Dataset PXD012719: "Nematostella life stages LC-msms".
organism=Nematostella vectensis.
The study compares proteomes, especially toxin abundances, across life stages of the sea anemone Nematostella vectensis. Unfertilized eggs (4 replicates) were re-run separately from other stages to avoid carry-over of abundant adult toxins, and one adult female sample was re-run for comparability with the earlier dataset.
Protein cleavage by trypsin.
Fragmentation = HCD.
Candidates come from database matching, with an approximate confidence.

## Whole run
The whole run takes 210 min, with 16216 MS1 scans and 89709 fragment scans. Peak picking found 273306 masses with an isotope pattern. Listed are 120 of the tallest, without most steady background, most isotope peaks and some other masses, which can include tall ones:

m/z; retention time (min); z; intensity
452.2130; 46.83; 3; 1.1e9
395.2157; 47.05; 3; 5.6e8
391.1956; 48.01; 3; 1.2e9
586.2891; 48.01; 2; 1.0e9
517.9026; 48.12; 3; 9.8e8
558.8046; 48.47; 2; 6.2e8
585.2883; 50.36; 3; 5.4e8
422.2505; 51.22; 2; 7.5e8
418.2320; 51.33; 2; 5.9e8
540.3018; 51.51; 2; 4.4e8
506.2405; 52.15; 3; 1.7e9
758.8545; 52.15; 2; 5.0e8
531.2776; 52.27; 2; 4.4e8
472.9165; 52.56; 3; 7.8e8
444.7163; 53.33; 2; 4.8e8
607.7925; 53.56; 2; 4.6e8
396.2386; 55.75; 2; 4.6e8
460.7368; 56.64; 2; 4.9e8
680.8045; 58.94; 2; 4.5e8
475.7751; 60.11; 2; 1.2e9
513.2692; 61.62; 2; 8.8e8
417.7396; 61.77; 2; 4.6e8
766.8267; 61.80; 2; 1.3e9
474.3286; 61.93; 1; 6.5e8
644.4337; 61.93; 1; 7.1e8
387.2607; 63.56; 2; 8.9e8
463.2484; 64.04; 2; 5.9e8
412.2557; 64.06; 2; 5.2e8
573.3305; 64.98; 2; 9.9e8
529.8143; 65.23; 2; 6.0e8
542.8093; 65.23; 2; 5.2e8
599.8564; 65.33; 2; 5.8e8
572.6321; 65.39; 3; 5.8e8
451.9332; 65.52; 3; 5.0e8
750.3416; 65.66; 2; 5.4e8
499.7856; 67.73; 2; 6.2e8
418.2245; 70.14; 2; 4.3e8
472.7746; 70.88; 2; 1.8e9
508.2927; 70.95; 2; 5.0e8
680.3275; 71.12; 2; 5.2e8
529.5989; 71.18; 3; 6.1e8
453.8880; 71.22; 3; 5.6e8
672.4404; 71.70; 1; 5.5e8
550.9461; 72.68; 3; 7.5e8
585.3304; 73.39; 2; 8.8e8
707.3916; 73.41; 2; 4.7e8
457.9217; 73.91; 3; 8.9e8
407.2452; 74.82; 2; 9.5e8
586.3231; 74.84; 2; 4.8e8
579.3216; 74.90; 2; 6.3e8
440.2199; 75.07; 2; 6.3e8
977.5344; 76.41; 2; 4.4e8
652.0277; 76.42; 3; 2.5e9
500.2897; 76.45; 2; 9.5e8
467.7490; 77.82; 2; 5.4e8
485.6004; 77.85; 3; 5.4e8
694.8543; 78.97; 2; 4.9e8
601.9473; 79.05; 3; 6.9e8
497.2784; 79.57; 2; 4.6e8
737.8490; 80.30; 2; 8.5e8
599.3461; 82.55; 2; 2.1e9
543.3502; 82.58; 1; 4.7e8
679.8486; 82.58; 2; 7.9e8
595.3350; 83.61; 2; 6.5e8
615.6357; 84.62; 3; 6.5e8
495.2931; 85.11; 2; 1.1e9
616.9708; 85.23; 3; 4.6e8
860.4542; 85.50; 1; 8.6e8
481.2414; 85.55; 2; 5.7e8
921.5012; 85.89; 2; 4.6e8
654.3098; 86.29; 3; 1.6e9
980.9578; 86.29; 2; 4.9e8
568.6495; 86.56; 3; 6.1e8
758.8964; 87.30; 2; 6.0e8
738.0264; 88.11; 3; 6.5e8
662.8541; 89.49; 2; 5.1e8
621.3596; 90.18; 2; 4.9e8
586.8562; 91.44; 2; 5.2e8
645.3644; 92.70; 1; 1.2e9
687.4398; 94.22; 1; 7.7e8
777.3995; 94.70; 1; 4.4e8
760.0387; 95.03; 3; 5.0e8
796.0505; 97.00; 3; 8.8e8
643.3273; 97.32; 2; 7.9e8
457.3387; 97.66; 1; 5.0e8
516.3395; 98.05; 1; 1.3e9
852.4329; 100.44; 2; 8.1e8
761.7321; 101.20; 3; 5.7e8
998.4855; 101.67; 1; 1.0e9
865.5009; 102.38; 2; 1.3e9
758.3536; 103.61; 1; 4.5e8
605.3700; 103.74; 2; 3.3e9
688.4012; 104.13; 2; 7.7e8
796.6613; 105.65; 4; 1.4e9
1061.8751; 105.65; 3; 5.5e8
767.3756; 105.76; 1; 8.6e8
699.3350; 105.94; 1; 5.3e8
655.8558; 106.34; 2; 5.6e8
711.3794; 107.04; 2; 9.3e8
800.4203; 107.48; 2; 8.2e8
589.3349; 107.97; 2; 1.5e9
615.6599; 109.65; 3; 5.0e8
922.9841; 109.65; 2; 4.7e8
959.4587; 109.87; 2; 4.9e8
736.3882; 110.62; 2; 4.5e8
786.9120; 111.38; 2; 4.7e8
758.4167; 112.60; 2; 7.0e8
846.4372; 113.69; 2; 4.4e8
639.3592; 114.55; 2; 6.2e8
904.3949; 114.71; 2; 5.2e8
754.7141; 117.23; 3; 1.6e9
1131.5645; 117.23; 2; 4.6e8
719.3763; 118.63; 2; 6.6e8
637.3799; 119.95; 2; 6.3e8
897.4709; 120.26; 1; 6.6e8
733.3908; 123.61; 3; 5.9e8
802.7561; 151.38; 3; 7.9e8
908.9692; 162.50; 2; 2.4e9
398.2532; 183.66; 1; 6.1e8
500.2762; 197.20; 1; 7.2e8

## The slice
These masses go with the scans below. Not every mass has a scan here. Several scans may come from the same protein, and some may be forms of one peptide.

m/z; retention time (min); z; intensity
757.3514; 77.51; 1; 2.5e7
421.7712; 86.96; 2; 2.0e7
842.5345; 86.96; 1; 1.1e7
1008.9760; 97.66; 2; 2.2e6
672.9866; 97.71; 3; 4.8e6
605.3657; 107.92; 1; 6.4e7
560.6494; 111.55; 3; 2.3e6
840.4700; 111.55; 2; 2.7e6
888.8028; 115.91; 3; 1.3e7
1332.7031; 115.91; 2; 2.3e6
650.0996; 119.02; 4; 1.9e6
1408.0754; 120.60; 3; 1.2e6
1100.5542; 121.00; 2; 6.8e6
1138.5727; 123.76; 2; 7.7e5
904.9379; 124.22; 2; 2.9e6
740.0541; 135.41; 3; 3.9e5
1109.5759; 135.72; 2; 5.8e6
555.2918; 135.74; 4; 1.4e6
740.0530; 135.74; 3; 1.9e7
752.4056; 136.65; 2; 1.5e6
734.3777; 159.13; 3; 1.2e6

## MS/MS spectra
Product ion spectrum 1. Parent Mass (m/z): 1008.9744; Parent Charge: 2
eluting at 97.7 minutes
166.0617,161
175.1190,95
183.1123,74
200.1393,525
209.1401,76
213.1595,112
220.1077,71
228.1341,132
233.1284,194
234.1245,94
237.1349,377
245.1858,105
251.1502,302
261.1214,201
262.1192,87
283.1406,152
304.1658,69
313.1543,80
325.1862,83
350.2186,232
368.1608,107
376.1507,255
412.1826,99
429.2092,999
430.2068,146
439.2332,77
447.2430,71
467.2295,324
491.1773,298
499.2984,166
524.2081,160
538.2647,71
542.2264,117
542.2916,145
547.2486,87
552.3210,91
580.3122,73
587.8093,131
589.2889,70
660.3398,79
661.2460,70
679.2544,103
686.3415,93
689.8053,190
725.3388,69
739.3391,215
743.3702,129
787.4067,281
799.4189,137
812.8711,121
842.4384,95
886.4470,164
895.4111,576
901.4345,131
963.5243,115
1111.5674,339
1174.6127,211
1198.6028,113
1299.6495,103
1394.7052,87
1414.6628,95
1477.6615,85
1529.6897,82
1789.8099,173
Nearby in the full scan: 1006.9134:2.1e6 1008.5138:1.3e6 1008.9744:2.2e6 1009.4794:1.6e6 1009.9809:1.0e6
Candidate: NLPYDDTSPISQHHVFF
Certainty: 99%
From: Saccharopine dehydrogenase [NAD(+), L-lysine-forming] (NEMVEDRAFT_v1g165768, A7S2W5)
Fragment matches: 313.1543 [y2] | 686.3415 [y5] | 901.4345 [y7] | 1111.5674 [y9] | 1198.6028 [y10] | 1299.6495 [y11] | 1414.6628 [y12] | 1529.6897 [y13] | 1789.8099 [y15] | 895.4111 [y15^2+] | 228.1341 [b2] | 325.1862 [b3] | 200.1393 [a2] | 376.1507 [int PYD] | 491.1773 [int PYDD] | 679.2544 [int PYDDTS]

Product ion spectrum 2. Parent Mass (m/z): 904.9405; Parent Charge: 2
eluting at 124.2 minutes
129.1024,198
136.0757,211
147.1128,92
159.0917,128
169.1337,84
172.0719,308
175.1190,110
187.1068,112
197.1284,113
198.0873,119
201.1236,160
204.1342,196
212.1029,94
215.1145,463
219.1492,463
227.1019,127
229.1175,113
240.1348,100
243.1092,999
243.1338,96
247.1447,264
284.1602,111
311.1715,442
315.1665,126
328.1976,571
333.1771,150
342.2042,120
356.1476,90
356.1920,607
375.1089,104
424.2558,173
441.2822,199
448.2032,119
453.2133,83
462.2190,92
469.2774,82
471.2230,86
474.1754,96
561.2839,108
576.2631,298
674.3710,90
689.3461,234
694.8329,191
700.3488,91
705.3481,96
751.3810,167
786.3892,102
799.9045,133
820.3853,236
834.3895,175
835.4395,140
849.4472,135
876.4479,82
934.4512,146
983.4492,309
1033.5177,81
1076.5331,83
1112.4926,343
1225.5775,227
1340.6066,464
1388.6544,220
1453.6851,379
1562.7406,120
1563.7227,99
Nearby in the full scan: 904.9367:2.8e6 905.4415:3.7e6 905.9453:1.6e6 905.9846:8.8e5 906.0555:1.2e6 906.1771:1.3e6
Candidate: GGGAILDIEYMLNEEGK
Certainty: 99%
From: Saccharopine dehydrogenase [NAD(+), L-lysine-forming] (NEMVEDRAFT_v1g165768, A7S2W5)
Fragment matches: 147.1128 [y1] | 204.1342 [y2] | 333.1771 [y3] | 462.2190 [y4] | 576.2631 [y5] | 689.3461 [y6] | 820.3853 [y7] | 983.4492 [y8] | 1112.4926 [y9] | 1225.5775 [y10] | 1340.6066 [y11] | 1453.6851 [y12] | 172.0719 [b3] | 243.1092 [b4] | 356.1920 [b5] | 469.2774 [b6] | 129.1024 [y1-18] | 187.1068 [y2-17] | 315.1665 [y3-18] | 215.1145 [a4] | 328.1976 [a5] | 441.2822 [a6] | 201.1236 [int LD-28] | 229.1175 [int LD] | 243.1338 [int IE] | 342.2042 [int ILD] | 136.0757 [immonium Y]

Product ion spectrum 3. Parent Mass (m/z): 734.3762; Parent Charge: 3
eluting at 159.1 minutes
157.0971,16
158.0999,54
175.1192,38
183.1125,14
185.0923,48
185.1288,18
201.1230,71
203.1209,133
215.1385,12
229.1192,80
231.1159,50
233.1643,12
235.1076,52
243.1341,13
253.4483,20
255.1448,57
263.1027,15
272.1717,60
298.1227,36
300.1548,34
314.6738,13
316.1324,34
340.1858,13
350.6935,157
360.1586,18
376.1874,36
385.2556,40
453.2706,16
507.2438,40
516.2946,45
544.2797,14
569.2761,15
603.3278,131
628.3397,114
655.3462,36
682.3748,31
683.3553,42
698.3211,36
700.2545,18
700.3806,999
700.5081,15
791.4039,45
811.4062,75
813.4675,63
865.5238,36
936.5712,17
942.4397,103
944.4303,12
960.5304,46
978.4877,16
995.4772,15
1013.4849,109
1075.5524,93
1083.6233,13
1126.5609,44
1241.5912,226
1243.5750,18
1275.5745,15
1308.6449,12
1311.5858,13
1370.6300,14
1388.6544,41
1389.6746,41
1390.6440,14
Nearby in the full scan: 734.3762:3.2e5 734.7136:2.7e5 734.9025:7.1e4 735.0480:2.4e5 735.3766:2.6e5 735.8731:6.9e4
Candidate: C(+39.99)SKPLELMAIDFLPSMLPR
Certainty: 70%
From: Saccharopine dehydrogenase [NAD(+), L-lysine-forming] (NEMVEDRAFT_v1g165768, A7S2W5), if the peptide is right
Fragment matches: 175.1192 [y1] | 272.1717 [y2] | 385.2556 [y3] | 516.2946 [y4] | 603.3278 [y5] | 700.3806 [y6] | 350.6935 [y6^2+] | 813.4675 [y7] | 960.5304 [y8] | 1075.5524 [y9] | 569.2761 [b5] | 698.3211 [b6] | 811.4062 [b7] | 942.4397 [b8] | 1013.4849 [b9] | 507.2438 [b9^2+] | 1126.5609 [b10] | 1241.5912 [b11] | 1388.6544 [b12] | 255.1448 [y2-17] | 682.3748 [y6-18] | 683.3553 [y6-17] | 995.4772 [b9-18] | 157.0971 [int PS-28] | 185.0923 [int PS] | 185.1288 [int AI] | 201.1230 [int ID-28] | 215.1385 [int LE-28] | 229.1192 [int ID] | 235.1076 [int DF-28] | 243.1341 [int LE] | 263.1027 [int DF] | 298.1227 [int PSM-18] | 300.1548 [int AID] | 316.1324 [int PSM] | 340.1858 [int PLE] | 376.1874 [int IDF] | 453.2706 [int PLEL] | 655.3462 [int PLELMA]

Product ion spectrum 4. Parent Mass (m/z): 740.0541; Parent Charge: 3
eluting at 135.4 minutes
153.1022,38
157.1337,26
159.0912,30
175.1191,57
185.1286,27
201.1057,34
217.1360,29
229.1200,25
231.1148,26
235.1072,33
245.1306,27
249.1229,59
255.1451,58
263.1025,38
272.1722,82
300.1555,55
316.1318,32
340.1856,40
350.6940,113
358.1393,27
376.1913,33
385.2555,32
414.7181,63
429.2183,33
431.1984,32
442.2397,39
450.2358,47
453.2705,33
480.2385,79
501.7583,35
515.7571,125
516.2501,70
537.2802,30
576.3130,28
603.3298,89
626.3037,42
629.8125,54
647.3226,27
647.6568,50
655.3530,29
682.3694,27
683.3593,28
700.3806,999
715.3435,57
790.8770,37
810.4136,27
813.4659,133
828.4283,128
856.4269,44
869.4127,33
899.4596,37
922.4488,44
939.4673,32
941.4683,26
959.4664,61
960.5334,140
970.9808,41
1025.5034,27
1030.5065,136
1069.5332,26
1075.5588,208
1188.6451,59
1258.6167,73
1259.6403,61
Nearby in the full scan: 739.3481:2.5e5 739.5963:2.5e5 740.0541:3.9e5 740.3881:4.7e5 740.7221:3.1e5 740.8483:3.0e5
Candidate: C(+57.02)SKPLELMAIDFLPSMLPR
Certainty: 99%
From: Saccharopine dehydrogenase [NAD(+), L-lysine-forming] (NEMVEDRAFT_v1g165768, A7S2W5)
Fragment matches: 175.1191 [y1] | 272.1722 [y2] | 385.2555 [y3] | 603.3298 [y5] | 700.3806 [y6] | 350.6940 [y6^2+] | 813.4659 [y7] | 960.5334 [y8] | 1075.5588 [y9] | 1188.6451 [y10] | 715.3435 [b6] | 828.4283 [b7] | 414.7181 [b7^2+] | 959.4664 [b8] | 480.2385 [b8^2+] | 1030.5065 [b9] | 515.7571 [b9^2+] | 1258.6167 [b11] | 629.8125 [b11^2+] | 255.1451 [y2-17] | 682.3694 [y6-18] | 683.3593 [y6-17] | 810.4136 [b7-18] | 157.1337 [int AI-28] | 185.1286 [int AI] | 217.1360 [int LM-28] | 229.1200 [int ID] | 235.1072 [int DF-28] | 245.1306 [int LM] | 263.1025 [int DF] | 300.1555 [int AID] | 316.1318 [int PSM] | 340.1856 [int PLE] | 429.2183 [int LPSM] | 431.1984 [int MAID] | 453.2705 [int PLEL] | 655.3530 [int PLELMA]

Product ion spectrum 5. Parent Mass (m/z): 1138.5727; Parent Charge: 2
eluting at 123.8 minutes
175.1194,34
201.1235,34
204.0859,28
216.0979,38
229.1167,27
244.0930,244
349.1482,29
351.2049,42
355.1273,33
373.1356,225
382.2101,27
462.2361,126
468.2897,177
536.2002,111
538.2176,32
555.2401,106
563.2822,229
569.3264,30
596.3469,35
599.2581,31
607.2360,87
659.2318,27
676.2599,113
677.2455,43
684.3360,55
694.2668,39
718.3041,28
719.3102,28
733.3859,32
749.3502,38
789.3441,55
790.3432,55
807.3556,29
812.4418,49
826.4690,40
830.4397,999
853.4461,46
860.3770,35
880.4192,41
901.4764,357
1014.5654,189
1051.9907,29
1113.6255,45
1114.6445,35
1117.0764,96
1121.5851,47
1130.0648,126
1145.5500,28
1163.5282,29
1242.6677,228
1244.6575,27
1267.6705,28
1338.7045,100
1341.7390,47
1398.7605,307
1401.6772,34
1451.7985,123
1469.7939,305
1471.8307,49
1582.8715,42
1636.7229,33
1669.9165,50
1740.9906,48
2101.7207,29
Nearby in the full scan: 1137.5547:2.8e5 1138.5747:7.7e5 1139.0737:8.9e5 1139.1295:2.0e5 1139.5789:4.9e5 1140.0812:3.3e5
Candidate: NEEYASIAGVEVLAPGITWEK
Certainty: 99%
From: Saccharopine dehydrogenase [NAD(+), L-lysine-forming] (NEMVEDRAFT_v1g165768, A7S2W5)
Fragment matches: 462.2361 [y3] | 563.2822 [y4] | 733.3859 [y6] | 830.4397 [y7] | 901.4764 [y8] | 1014.5654 [y9] | 1113.6255 [y10] | 1242.6677 [y11] | 1341.7390 [y12] | 1398.7605 [y13] | 1469.7939 [y14] | 1582.8715 [y15] | 1669.9165 [y16] | 244.0930 [b2] | 373.1356 [b3] | 536.2002 [b4] | 607.2360 [b5] | 694.2668 [b6] | 807.3556 [b7] | 1163.5282 [b11] | 1451.7985 [y14-18] | 355.1273 [b3-18] | 676.2599 [b6-18] | 677.2455 [b6-17] | 789.3441 [b7-18] | 860.3770 [b8-18] | 216.0979 [a2] | 1130.0648 [prec-17^2+] | 201.1235 [int SI] | 229.1167 [int VE] | 684.3360 [int PGITWE] | 790.3432 [b7-18 13C]

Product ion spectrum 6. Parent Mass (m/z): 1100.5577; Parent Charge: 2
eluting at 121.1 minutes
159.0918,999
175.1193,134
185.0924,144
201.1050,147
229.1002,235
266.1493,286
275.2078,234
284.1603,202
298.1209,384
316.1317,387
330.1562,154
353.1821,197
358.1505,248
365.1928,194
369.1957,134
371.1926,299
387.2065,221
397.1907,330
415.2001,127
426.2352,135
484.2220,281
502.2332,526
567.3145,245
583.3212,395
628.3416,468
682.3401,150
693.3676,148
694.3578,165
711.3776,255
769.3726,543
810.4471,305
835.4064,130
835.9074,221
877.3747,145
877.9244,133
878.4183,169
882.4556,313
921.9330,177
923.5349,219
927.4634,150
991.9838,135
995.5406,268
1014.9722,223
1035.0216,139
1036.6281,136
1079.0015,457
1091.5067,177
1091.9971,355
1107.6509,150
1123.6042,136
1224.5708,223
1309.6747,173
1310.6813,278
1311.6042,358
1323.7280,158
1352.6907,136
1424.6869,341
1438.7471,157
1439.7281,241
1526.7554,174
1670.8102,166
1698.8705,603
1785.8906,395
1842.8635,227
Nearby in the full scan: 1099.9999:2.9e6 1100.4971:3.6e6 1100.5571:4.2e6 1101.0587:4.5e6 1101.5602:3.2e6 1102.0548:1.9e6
Candidate: MPSVSPYDSEALLVQHVQSL
Certainty: 99%
From: Saccharopine dehydrogenase [NAD(+), L-lysine-forming] (NEMVEDRAFT_v1g165768, A7S2W5)
Fragment matches: 583.3212 [y5] | 711.3776 [y6] | 810.4471 [y7] | 923.5349 [y8] | 1107.6509 [y10] | 1323.7280 [y12] | 1438.7471 [y13] | 1698.8705 [y15] | 1785.8906 [y16] | 229.1002 [b2] | 316.1317 [b3] | 415.2001 [b4] | 502.2332 [b5] | 877.3747 [b8] | 877.9244 [b16^2+] | 927.4634 [b17^2+] | 693.3676 [y6-18] | 694.3578 [y6-17] | 298.1209 [b3-18] | 397.1907 [b4-18] | 484.2220 [b5-18] | 201.1050 [a2] | 387.2065 [a4] | 266.1493 [int PSV-18] | 284.1603 [int PSV] | 365.1928 [int VQH] | 371.1926 [int PSVS] | 878.4183 [b16^2+ 13C]

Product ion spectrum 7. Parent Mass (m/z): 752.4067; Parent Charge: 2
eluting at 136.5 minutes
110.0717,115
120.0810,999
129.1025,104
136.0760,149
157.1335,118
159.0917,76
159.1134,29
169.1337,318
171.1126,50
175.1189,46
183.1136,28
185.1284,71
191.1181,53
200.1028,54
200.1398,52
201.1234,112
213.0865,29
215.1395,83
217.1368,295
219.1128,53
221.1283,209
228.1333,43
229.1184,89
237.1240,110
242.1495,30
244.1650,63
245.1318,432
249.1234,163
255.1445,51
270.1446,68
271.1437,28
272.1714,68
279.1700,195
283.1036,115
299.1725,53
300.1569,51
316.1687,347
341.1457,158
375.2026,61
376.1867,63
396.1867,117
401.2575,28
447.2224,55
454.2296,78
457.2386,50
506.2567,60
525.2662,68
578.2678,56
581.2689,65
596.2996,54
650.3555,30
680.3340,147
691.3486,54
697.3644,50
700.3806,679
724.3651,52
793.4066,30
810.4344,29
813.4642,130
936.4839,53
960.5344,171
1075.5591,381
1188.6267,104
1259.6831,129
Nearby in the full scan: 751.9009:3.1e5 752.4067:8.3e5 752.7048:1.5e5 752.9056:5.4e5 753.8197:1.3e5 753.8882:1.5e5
Relative to scan 4, this peptide measures about 714.34 Da lighter. The peaks in common include that scan's y1, y2, y6, y7, y8 and y9. Shifted by that mass: that scan's b8 to 245.1318 (b2 here), b9 to 316.1687 (b3 here).
Candidate: LMAIDFLPSMLPR
Certainty: 99%
From: Saccharopine dehydrogenase [NAD(+), L-lysine-forming] (NEMVEDRAFT_v1g165768, A7S2W5)
Fragment matches: 175.1189 [y1] | 272.1714 [y2] | 700.3806 [y6] | 813.4642 [y7] | 960.5344 [y8] | 1075.5591 [y9] | 1259.6831 [y11] | 245.1318 [b2] | 316.1687 [b3] | 691.3486 [b6] | 255.1445 [y2-17] | 217.1368 [a2] | 157.1335 [int AI-28] | 185.1284 [int AI] | 201.1234 [int ID-28] | 229.1184 [int ID] | 300.1569 [int AID] | 376.1867 [int IDF] | 447.2224 [int AIDF] | 120.0810 [immonium F]

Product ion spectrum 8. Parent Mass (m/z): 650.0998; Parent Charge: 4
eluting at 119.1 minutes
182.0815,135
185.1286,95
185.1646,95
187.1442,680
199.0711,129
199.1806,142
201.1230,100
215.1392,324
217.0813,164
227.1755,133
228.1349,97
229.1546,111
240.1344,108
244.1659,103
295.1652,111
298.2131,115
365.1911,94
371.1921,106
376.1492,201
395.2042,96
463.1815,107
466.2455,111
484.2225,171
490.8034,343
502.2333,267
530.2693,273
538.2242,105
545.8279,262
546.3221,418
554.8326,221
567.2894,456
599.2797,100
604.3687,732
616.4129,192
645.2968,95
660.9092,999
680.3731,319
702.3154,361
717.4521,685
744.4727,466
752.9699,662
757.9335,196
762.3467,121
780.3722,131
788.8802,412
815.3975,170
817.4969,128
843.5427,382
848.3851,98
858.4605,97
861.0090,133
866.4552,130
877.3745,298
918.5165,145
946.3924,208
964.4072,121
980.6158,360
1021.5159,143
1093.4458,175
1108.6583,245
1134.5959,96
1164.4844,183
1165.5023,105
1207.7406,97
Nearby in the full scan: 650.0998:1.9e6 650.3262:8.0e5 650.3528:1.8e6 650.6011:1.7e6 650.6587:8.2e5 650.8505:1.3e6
Compared with scan 6, the neutral mass is about 397.27 Da heavier. The peaks in common include that scan's b5 and b8. Shifted by that mass: scan 6's y6 to 1108.6583 (y9 here), y7 to 1207.7406 (y10 here).
Candidate: MPSVSPYDSEALLVQHVQSLLKR
Certainty: 95%
Close rivals: PMSVSPYDSEALLVQHVQSLLKR (confidence 5%)
Two adjacent residues could be the other way round.
From: Saccharopine dehydrogenase [NAD(+), L-lysine-forming] (NEMVEDRAFT_v1g165768, A7S2W5)
Fragment matches, taking the likeliest candidate: 616.4129 [y5] | 744.4727 [y6] | 843.5427 [y7] | 490.8034 [y8^2+] | 1108.6583 [y9] | 554.8326 [y9^2+] | 1207.7406 [y10] | 604.3687 [y10^2+] | 660.9092 [y11^2+] | 717.4521 [y12^2+] | 752.9699 [y13^2+] | 817.4969 [y14^2+] | 861.0090 [y15^2+] | 918.5165 [y16^2+] | 502.2333 [b5] | 599.2797 [b6] | 762.3467 [b7] | 877.3745 [b8] | 964.4072 [b9] | 1093.4458 [b10] | 1164.4844 [b11] | 545.8279 [y9-18^2+] | 546.3221 [y9-17^2+] | 484.2225 [b5-18] | 946.3924 [b9-18] | 185.1286 [int AL] | 199.0711 [int SE-18] | 199.1806 [int LL-28] | 201.1230 [int SL] | 217.0813 [int SE] | 227.1755 [int LL] | 228.1349 [int VQ] | 298.2131 [int ALL] | 365.1911 [int VQH] | 371.1921 [int PSVS] | 376.1492 [int PYD] | 463.1815 [int SPYD]

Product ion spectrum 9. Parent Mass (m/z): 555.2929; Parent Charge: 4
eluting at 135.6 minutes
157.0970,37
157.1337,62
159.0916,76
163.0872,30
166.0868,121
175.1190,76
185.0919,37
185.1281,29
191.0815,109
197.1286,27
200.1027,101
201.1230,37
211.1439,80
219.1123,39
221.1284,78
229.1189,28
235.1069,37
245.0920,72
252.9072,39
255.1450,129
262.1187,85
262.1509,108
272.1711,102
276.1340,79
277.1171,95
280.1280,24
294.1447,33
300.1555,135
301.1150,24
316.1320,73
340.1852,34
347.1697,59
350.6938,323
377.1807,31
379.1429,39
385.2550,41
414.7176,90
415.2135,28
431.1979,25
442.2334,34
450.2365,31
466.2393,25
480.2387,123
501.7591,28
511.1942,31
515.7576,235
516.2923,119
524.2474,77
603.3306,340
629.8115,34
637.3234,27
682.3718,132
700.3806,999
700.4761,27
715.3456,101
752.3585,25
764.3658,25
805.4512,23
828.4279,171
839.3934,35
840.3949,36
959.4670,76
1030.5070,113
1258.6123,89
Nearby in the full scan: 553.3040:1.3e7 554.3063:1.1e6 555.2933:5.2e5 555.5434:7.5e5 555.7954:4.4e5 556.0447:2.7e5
The same neutral mass as scan 4, at another charge and at about the same time. Recurring here: scan 4's b11, b11^2+, y1, y2, y3, y5, y6 and y6^2+.
Candidate: C(+57.02)SKPLELMAIDFLPSMLPR
Certainty: 99%
From: Saccharopine dehydrogenase [NAD(+), L-lysine-forming] (NEMVEDRAFT_v1g165768, A7S2W5)
Fragment matches: 175.1190 [y1] | 272.1711 [y2] | 385.2550 [y3] | 516.2923 [y4] | 603.3306 [y5] | 700.3806 [y6] | 350.6938 [y6^2+] | 715.3456 [b6] | 828.4279 [b7] | 414.7176 [b7^2+] | 959.4670 [b8] | 480.2387 [b8^2+] | 1030.5070 [b9] | 515.7576 [b9^2+] | 1258.6123 [b11] | 629.8115 [b11^2+] | 255.1450 [y2-17] | 682.3718 [y6-18] | 157.0970 [int PS-28] | 157.1337 [int AI-28] | 185.0919 [int PS] | 185.1281 [int AI] | 201.1230 [int ID-28] | 211.1439 [int PL] | 229.1189 [int ID] | 300.1555 [int AID] | 316.1320 [int PSM] | 340.1852 [int PLE] | 431.1979 [int MAID]

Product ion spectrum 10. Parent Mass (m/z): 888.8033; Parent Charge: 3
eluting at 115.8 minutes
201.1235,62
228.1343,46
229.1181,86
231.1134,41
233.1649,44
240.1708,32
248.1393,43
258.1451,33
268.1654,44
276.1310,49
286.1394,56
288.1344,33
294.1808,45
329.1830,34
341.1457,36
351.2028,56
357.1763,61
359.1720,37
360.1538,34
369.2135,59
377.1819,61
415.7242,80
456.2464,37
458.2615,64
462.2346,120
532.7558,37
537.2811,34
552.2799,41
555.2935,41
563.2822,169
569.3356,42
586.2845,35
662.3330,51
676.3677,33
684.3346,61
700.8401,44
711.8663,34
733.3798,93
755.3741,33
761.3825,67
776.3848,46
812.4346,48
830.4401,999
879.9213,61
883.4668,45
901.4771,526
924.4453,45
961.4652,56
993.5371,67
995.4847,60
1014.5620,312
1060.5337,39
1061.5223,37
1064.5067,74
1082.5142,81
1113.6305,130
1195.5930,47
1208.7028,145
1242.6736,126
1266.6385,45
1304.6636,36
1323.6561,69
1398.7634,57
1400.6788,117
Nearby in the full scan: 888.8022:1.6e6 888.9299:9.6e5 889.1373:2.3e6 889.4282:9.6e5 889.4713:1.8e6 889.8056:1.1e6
Compared with scan 5, this peptide measures about 388.26 Da heavier. Recurring here: scan 5's y3, y4, y7, y8, y9, y10, y11 and y13. Shifted by that mass: scan 5's b3 to 761.3825 (b6 here), b4 to 924.4453 (b7 here), b5 to 995.4847 (b8 here), b6 to 1082.5142 (b9 here), b7 to 1195.5930 (b10 here).
Candidate: IFKNEEYASIAGVEVLAPGITWEK
Certainty: 99%
From: Saccharopine dehydrogenase [NAD(+), L-lysine-forming] (NEMVEDRAFT_v1g165768, A7S2W5)
Fragment matches: 462.2346 [y3] | 563.2822 [y4] | 676.3677 [y5] | 830.4401 [y7] | 415.7242 [y7^2+] | 901.4771 [y8] | 1014.5620 [y9] | 1113.6305 [y10] | 1242.6736 [y11] | 1398.7634 [y13] | 761.3825 [b6] | 924.4453 [b7] | 995.4847 [b8] | 1082.5142 [b9] | 1195.5930 [b10] | 1266.6385 [b11] | 1323.6561 [b12] | 662.3330 [b12^2+] | 711.8663 [b13^2+] | 776.3848 [b14^2+] | 258.1451 [y2-18] | 812.4346 [y7-18] | 883.4668 [y8-18] | 1064.5067 [b9-18] | 532.7558 [b9-18^2+] | 233.1649 [a2] | 201.1235 [int SI] | 228.1343 [int AGV] | 229.1181 [int VE] | 268.1654 [int PGI] | 286.1394 [int GVE] | 288.1344 [int TW] | 329.1830 [int SIAG] | 357.1763 [int AGVE] | 369.2135 [int PGIT] | 555.2935 [int PGITW] | 684.3346 [int PGITWE]

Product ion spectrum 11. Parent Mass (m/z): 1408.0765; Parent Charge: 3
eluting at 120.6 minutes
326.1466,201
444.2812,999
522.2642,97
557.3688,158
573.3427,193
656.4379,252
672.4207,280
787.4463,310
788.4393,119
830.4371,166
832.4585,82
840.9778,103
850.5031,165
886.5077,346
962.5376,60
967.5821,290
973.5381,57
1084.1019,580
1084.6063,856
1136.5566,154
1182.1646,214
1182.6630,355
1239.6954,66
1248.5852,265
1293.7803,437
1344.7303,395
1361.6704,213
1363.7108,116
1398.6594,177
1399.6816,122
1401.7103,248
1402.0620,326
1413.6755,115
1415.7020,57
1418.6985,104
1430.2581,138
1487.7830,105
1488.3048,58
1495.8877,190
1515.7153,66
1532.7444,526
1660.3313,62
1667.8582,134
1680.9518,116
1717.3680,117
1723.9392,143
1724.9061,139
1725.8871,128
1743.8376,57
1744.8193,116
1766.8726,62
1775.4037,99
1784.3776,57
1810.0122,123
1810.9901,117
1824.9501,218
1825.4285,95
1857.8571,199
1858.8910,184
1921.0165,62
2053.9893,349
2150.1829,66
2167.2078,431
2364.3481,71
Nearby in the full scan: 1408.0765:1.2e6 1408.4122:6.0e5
Candidate: KLTMVVDVSC(+57.02)DIGNPNNPVPFIENATTPTKPVDVLPLSK at M+2
Certainty: 99%
From: Saccharopine dehydrogenase [NAD(+), L-lysine-forming] (NEMVEDRAFT_v1g165768, A7S2W5)
Fragment matches: 444.2812 [y4] | 557.3688 [y5] | 656.4379 [y6] | 967.5821 [y9] | 1293.7803 [y12] | 1495.8877 [y14] | 1680.9518 [y16] | 840.9778 [y16^2+] | 1810.0122 [y17] | 2167.2078 [y20] | 1084.1019 [y20^2+] | 1182.1646 [y22^2+] | 1344.7303 [y25^2+] | 1430.2581 [y27^2+] | 1667.8582 [y31^2+] | 1717.3680 [y32^2+] | 573.3427 [b5] | 672.4207 [b6] | 787.4463 [b7] | 886.5077 [b8] | 973.5381 [b9] | 1248.5852 [b11] | 1361.6704 [b12] | 1418.6985 [b13] | 1532.7444 [b14] | 1743.8376 [b16] | 1857.8571 [b17] | 2053.9893 [b19] | 1413.6755 [b26^2+] | 832.4585 [y16-17^2+] | 2150.1829 [y20-17] | 1515.7153 [b14-17] | 1401.7103 [prec-17^3+] | 326.1466 [int NPN] | 522.2642 [int PNNPV] | 1084.6063 [y20^2+ 13C] | 1182.6630 [y22^2+ 13C]

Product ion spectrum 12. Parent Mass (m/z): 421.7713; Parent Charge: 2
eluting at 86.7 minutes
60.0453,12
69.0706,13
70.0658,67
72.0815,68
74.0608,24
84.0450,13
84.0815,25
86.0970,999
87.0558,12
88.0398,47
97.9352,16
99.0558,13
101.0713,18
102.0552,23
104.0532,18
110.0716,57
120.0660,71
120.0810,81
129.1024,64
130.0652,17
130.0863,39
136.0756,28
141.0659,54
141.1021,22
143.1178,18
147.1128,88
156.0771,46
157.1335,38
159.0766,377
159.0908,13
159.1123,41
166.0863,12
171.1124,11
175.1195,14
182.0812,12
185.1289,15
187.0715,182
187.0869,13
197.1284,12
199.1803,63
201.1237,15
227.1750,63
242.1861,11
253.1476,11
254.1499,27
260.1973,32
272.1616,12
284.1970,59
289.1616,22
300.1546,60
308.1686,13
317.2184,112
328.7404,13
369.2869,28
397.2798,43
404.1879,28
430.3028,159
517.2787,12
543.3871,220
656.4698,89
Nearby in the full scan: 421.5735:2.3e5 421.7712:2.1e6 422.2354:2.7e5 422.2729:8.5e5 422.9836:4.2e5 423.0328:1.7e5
Candidate: DAIILGLK
Certainty: 99%
From: Saccharopine dehydrogenase [NAD(+), L-lysine-forming] (NEMVEDRAFT_v1g165768, A7S2W5)
Fragment matches: 147.1128 [y1] | 260.1973 [y2] | 317.2184 [y3] | 430.3028 [y4] | 543.3871 [y5] | 656.4698 [y6] | 328.7404 [y6^2+] | 187.0715 [b2] | 300.1546 [b3] | 129.1024 [y1-18] | 130.0863 [y1-17] | 242.1861 [y2-18] | 88.0398 [a1] | 159.0766 [a2] | 272.1616 [a3] | 143.1178 [int LG-28] | 157.1335 [int AI-28] | 171.1124 [int LG] | 185.1289 [int AI] | 199.1803 [int II-28] | 227.1750 [int II] | 284.1970 [int ILG] | 397.2798 [int IILG] | 84.0815 [immonium K-17] | 86.0970 [immonium L/I]

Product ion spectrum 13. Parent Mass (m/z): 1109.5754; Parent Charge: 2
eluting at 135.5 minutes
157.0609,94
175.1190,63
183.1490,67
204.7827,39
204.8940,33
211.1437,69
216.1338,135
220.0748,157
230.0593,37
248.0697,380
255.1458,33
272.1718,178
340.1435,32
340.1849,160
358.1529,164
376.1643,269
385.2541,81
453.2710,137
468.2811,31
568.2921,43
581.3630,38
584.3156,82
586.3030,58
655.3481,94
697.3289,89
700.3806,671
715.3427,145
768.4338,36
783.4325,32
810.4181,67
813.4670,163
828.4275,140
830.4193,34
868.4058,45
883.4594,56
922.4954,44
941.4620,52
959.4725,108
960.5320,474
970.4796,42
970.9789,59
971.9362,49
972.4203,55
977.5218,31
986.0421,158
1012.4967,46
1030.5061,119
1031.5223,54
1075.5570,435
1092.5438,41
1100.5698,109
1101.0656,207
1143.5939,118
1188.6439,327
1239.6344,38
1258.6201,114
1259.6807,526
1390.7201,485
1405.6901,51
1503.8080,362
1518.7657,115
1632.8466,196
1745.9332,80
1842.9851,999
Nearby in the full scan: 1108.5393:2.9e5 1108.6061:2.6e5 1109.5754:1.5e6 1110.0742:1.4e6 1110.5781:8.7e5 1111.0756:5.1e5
Same neutral mass as scan 4, in a different charge state and at about the same time. Recurring here: that scan's y1, y2, y3, y6, y7, y8, y9 and y10.
Candidate: C(+57.02)SKPLELMAIDFLPSMLPR
Certainty: 99%
From: Saccharopine dehydrogenase [NAD(+), L-lysine-forming] (NEMVEDRAFT_v1g165768, A7S2W5)
Fragment matches: 175.1190 [y1] | 272.1718 [y2] | 385.2541 [y3] | 700.3806 [y6] | 813.4670 [y7] | 960.5320 [y8] | 1075.5570 [y9] | 1188.6439 [y10] | 1259.6807 [y11] | 1390.7201 [y12] | 1503.8080 [y13] | 1632.8466 [y14] | 1745.9332 [y15] | 1842.9851 [y16] | 986.0421 [y17^2+] | 248.0697 [b2] | 376.1643 [b3] | 586.3030 [b5] | 715.3427 [b6] | 828.4275 [b7] | 959.4725 [b8] | 1030.5061 [b9] | 1143.5939 [b10] | 1258.6201 [b11] | 1405.6901 [b12] | 1518.7657 [b13] | 255.1458 [y2-17] | 977.5218 [y17-17^2+] | 230.0593 [b2-18] | 358.1529 [b3-18] | 568.2921 [b5-18] | 697.3289 [b6-18] | 810.4181 [b7-18] | 941.4620 [b8-18] | 1012.4967 [b9-18] | 220.0748 [a2] | 1100.5698 [prec-18^2+] | 1101.0656 [prec-17^2+] | 183.1490 [int PL-28] | 211.1437 [int PL] | 216.1338 [int SK] | 340.1849 [int PLE] | 453.2710 [int PLEL] | 468.2811 [int KPLE] | 655.3481 [int PLELMA]

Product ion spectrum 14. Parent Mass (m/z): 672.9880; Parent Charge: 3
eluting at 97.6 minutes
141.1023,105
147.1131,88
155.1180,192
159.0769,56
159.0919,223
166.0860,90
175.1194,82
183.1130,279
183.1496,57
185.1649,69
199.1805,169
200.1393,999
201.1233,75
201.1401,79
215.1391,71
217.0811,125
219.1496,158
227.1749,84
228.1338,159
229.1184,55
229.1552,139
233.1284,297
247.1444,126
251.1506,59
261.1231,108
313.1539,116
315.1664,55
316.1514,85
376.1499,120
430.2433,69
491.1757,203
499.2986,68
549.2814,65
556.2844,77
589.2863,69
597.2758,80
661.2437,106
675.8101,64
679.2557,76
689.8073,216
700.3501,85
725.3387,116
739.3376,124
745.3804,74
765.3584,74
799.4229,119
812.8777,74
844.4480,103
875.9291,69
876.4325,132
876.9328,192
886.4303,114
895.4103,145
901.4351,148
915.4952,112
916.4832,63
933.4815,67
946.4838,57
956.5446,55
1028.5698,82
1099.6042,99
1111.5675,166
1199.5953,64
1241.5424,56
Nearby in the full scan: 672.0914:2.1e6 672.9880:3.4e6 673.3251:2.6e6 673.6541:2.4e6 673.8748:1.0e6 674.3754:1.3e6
The same neutral mass as scan 1, at another charge and at about the same time. The peaks in common include scan 1's b2, y2, y7, y9 and y15^2+.
Candidate: NLPYDDTSPISQHHVFF
Certainty: 90%
From: Saccharopine dehydrogenase [NAD(+), L-lysine-forming] (NEMVEDRAFT_v1g165768, A7S2W5)
Fragment matches: 166.0860 [y1] | 313.1539 [y2] | 549.2814 [y4] | 901.4351 [y7] | 1111.5675 [y9] | 556.2844 [y9^2+] | 765.3584 [y13^2+] | 895.4103 [y15^2+] | 597.2758 [y15^3+] | 228.1338 [b2] | 200.1393 [a2] | 376.1499 [int PYD] | 491.1757 [int PYDD] | 679.2557 [int PYDDTS] | 700.3501 [int PISQHH] | 201.1401 [a2 13C]

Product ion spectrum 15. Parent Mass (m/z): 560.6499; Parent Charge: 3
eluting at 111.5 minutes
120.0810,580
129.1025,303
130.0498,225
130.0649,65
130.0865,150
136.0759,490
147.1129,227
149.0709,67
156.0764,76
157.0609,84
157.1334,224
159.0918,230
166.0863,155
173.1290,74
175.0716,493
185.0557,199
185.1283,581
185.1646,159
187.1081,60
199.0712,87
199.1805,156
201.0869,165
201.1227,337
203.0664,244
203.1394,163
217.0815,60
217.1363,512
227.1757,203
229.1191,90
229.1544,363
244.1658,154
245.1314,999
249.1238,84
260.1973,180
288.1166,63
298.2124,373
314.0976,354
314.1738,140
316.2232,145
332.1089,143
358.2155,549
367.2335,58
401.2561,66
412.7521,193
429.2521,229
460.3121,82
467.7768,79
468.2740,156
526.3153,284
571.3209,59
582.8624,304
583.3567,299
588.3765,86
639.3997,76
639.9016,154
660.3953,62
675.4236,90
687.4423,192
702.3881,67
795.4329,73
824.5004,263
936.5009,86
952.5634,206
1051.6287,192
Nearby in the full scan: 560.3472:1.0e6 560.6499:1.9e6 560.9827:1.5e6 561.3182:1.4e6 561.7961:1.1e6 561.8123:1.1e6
Candidate: DSEALLVQHVQSLLK
Certainty: 99%
From: Saccharopine dehydrogenase [NAD(+), L-lysine-forming] (NEMVEDRAFT_v1g165768, A7S2W5)
Fragment matches: 147.1129 [y1] | 260.1973 [y2] | 460.3121 [y4] | 588.3765 [y5] | 687.4423 [y6] | 824.5004 [y7] | 412.7521 [y7^2+] | 952.5634 [y8] | 1051.6287 [y9] | 526.3153 [y9^2+] | 582.8624 [y10^2+] | 639.3997 [y11^2+] | 203.0664 [b2] | 332.1089 [b3] | 129.1025 [y1-18] | 130.0865 [y1-17] | 467.7768 [y8-18^2+] | 468.2740 [y8-17^2+] | 185.0557 [b2-18] | 314.0976 [b3-18] | 175.0716 [a2] | 288.1166 [int SEA] | 298.2124 [int ALL] | 314.1738 [int EAL]

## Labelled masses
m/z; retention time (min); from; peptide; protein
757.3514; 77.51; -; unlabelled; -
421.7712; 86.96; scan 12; DAIILGLK; Saccharopine dehydrogenase [NAD(+), L-lysine-forming] (A7S2W5)
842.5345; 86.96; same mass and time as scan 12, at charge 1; DAIILGLK; Saccharopine dehydrogenase [NAD(+), L-lysine-forming] (A7S2W5)
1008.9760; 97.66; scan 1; NLPYDDTSPISQHHVFF; Saccharopine dehydrogenase [NAD(+), L-lysine-forming] (A7S2W5)
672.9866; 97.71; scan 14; NLPYDDTSPISQHHVFF; Saccharopine dehydrogenase [NAD(+), L-lysine-forming] (A7S2W5)
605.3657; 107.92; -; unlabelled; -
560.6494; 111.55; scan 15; DSEALLVQHVQSLLK; Saccharopine dehydrogenase [NAD(+), L-lysine-forming] (A7S2W5)
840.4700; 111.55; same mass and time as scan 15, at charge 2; DSEALLVQHVQSLLK; Saccharopine dehydrogenase [NAD(+), L-lysine-forming] (A7S2W5)
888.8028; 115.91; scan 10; IFKNEEYASIAGVEVLAPGITWEK; Saccharopine dehydrogenase [NAD(+), L-lysine-forming] (A7S2W5)
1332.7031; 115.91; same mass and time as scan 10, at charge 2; IFKNEEYASIAGVEVLAPGITWEK; Saccharopine dehydrogenase [NAD(+), L-lysine-forming] (A7S2W5)
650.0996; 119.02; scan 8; MPSVSPYDSEALLVQHVQSLLKR; Saccharopine dehydrogenase [NAD(+), L-lysine-forming] (A7S2W5)
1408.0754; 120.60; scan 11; KLTMVVDVSC(+57.02)DIGNPNNPVPFIENATTPTKPVDVLPLSK at M+2; Saccharopine dehydrogenase [NAD(+), L-lysine-forming] (A7S2W5)
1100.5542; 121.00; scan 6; MPSVSPYDSEALLVQHVQSL; Saccharopine dehydrogenase [NAD(+), L-lysine-forming] (A7S2W5)
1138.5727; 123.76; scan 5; NEEYASIAGVEVLAPGITWEK; Saccharopine dehydrogenase [NAD(+), L-lysine-forming] (A7S2W5)
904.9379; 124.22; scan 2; GGGAILDIEYMLNEEGK; Saccharopine dehydrogenase [NAD(+), L-lysine-forming] (A7S2W5)
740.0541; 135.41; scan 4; C(+57.02)SKPLELMAIDFLPSMLPR; Saccharopine dehydrogenase [NAD(+), L-lysine-forming] (A7S2W5)
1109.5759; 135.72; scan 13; C(+57.02)SKPLELMAIDFLPSMLPR; Saccharopine dehydrogenase [NAD(+), L-lysine-forming] (A7S2W5)
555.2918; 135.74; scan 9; C(+57.02)SKPLELMAIDFLPSMLPR; Saccharopine dehydrogenase [NAD(+), L-lysine-forming] (A7S2W5)
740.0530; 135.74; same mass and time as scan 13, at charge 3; C(+57.02)SKPLELMAIDFLPSMLPR; Saccharopine dehydrogenase [NAD(+), L-lysine-forming] (A7S2W5)
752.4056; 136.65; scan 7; LMAIDFLPSMLPR; Saccharopine dehydrogenase [NAD(+), L-lysine-forming] (A7S2W5)
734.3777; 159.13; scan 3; C(+39.99)SKPLELMAIDFLPSMLPR (uncertain); Saccharopine dehydrogenase [NAD(+), L-lysine-forming] (A7S2W5), if the peptide is right

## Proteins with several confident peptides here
- Scans 1, 2, 4, 5, 6, 7, 8, 9, 10, 11, 12, 13, 14 and 15: 11 peptides of Saccharopine dehydrogenase [NAD(+), L-lysine-forming] (NEMVEDRAFT_v1g165768, A7S2W5). These scans cover residues 44-67, 72-96, 116-132, 163-185 and 274-331 of its 374 residues. Scan 3 may belong here too.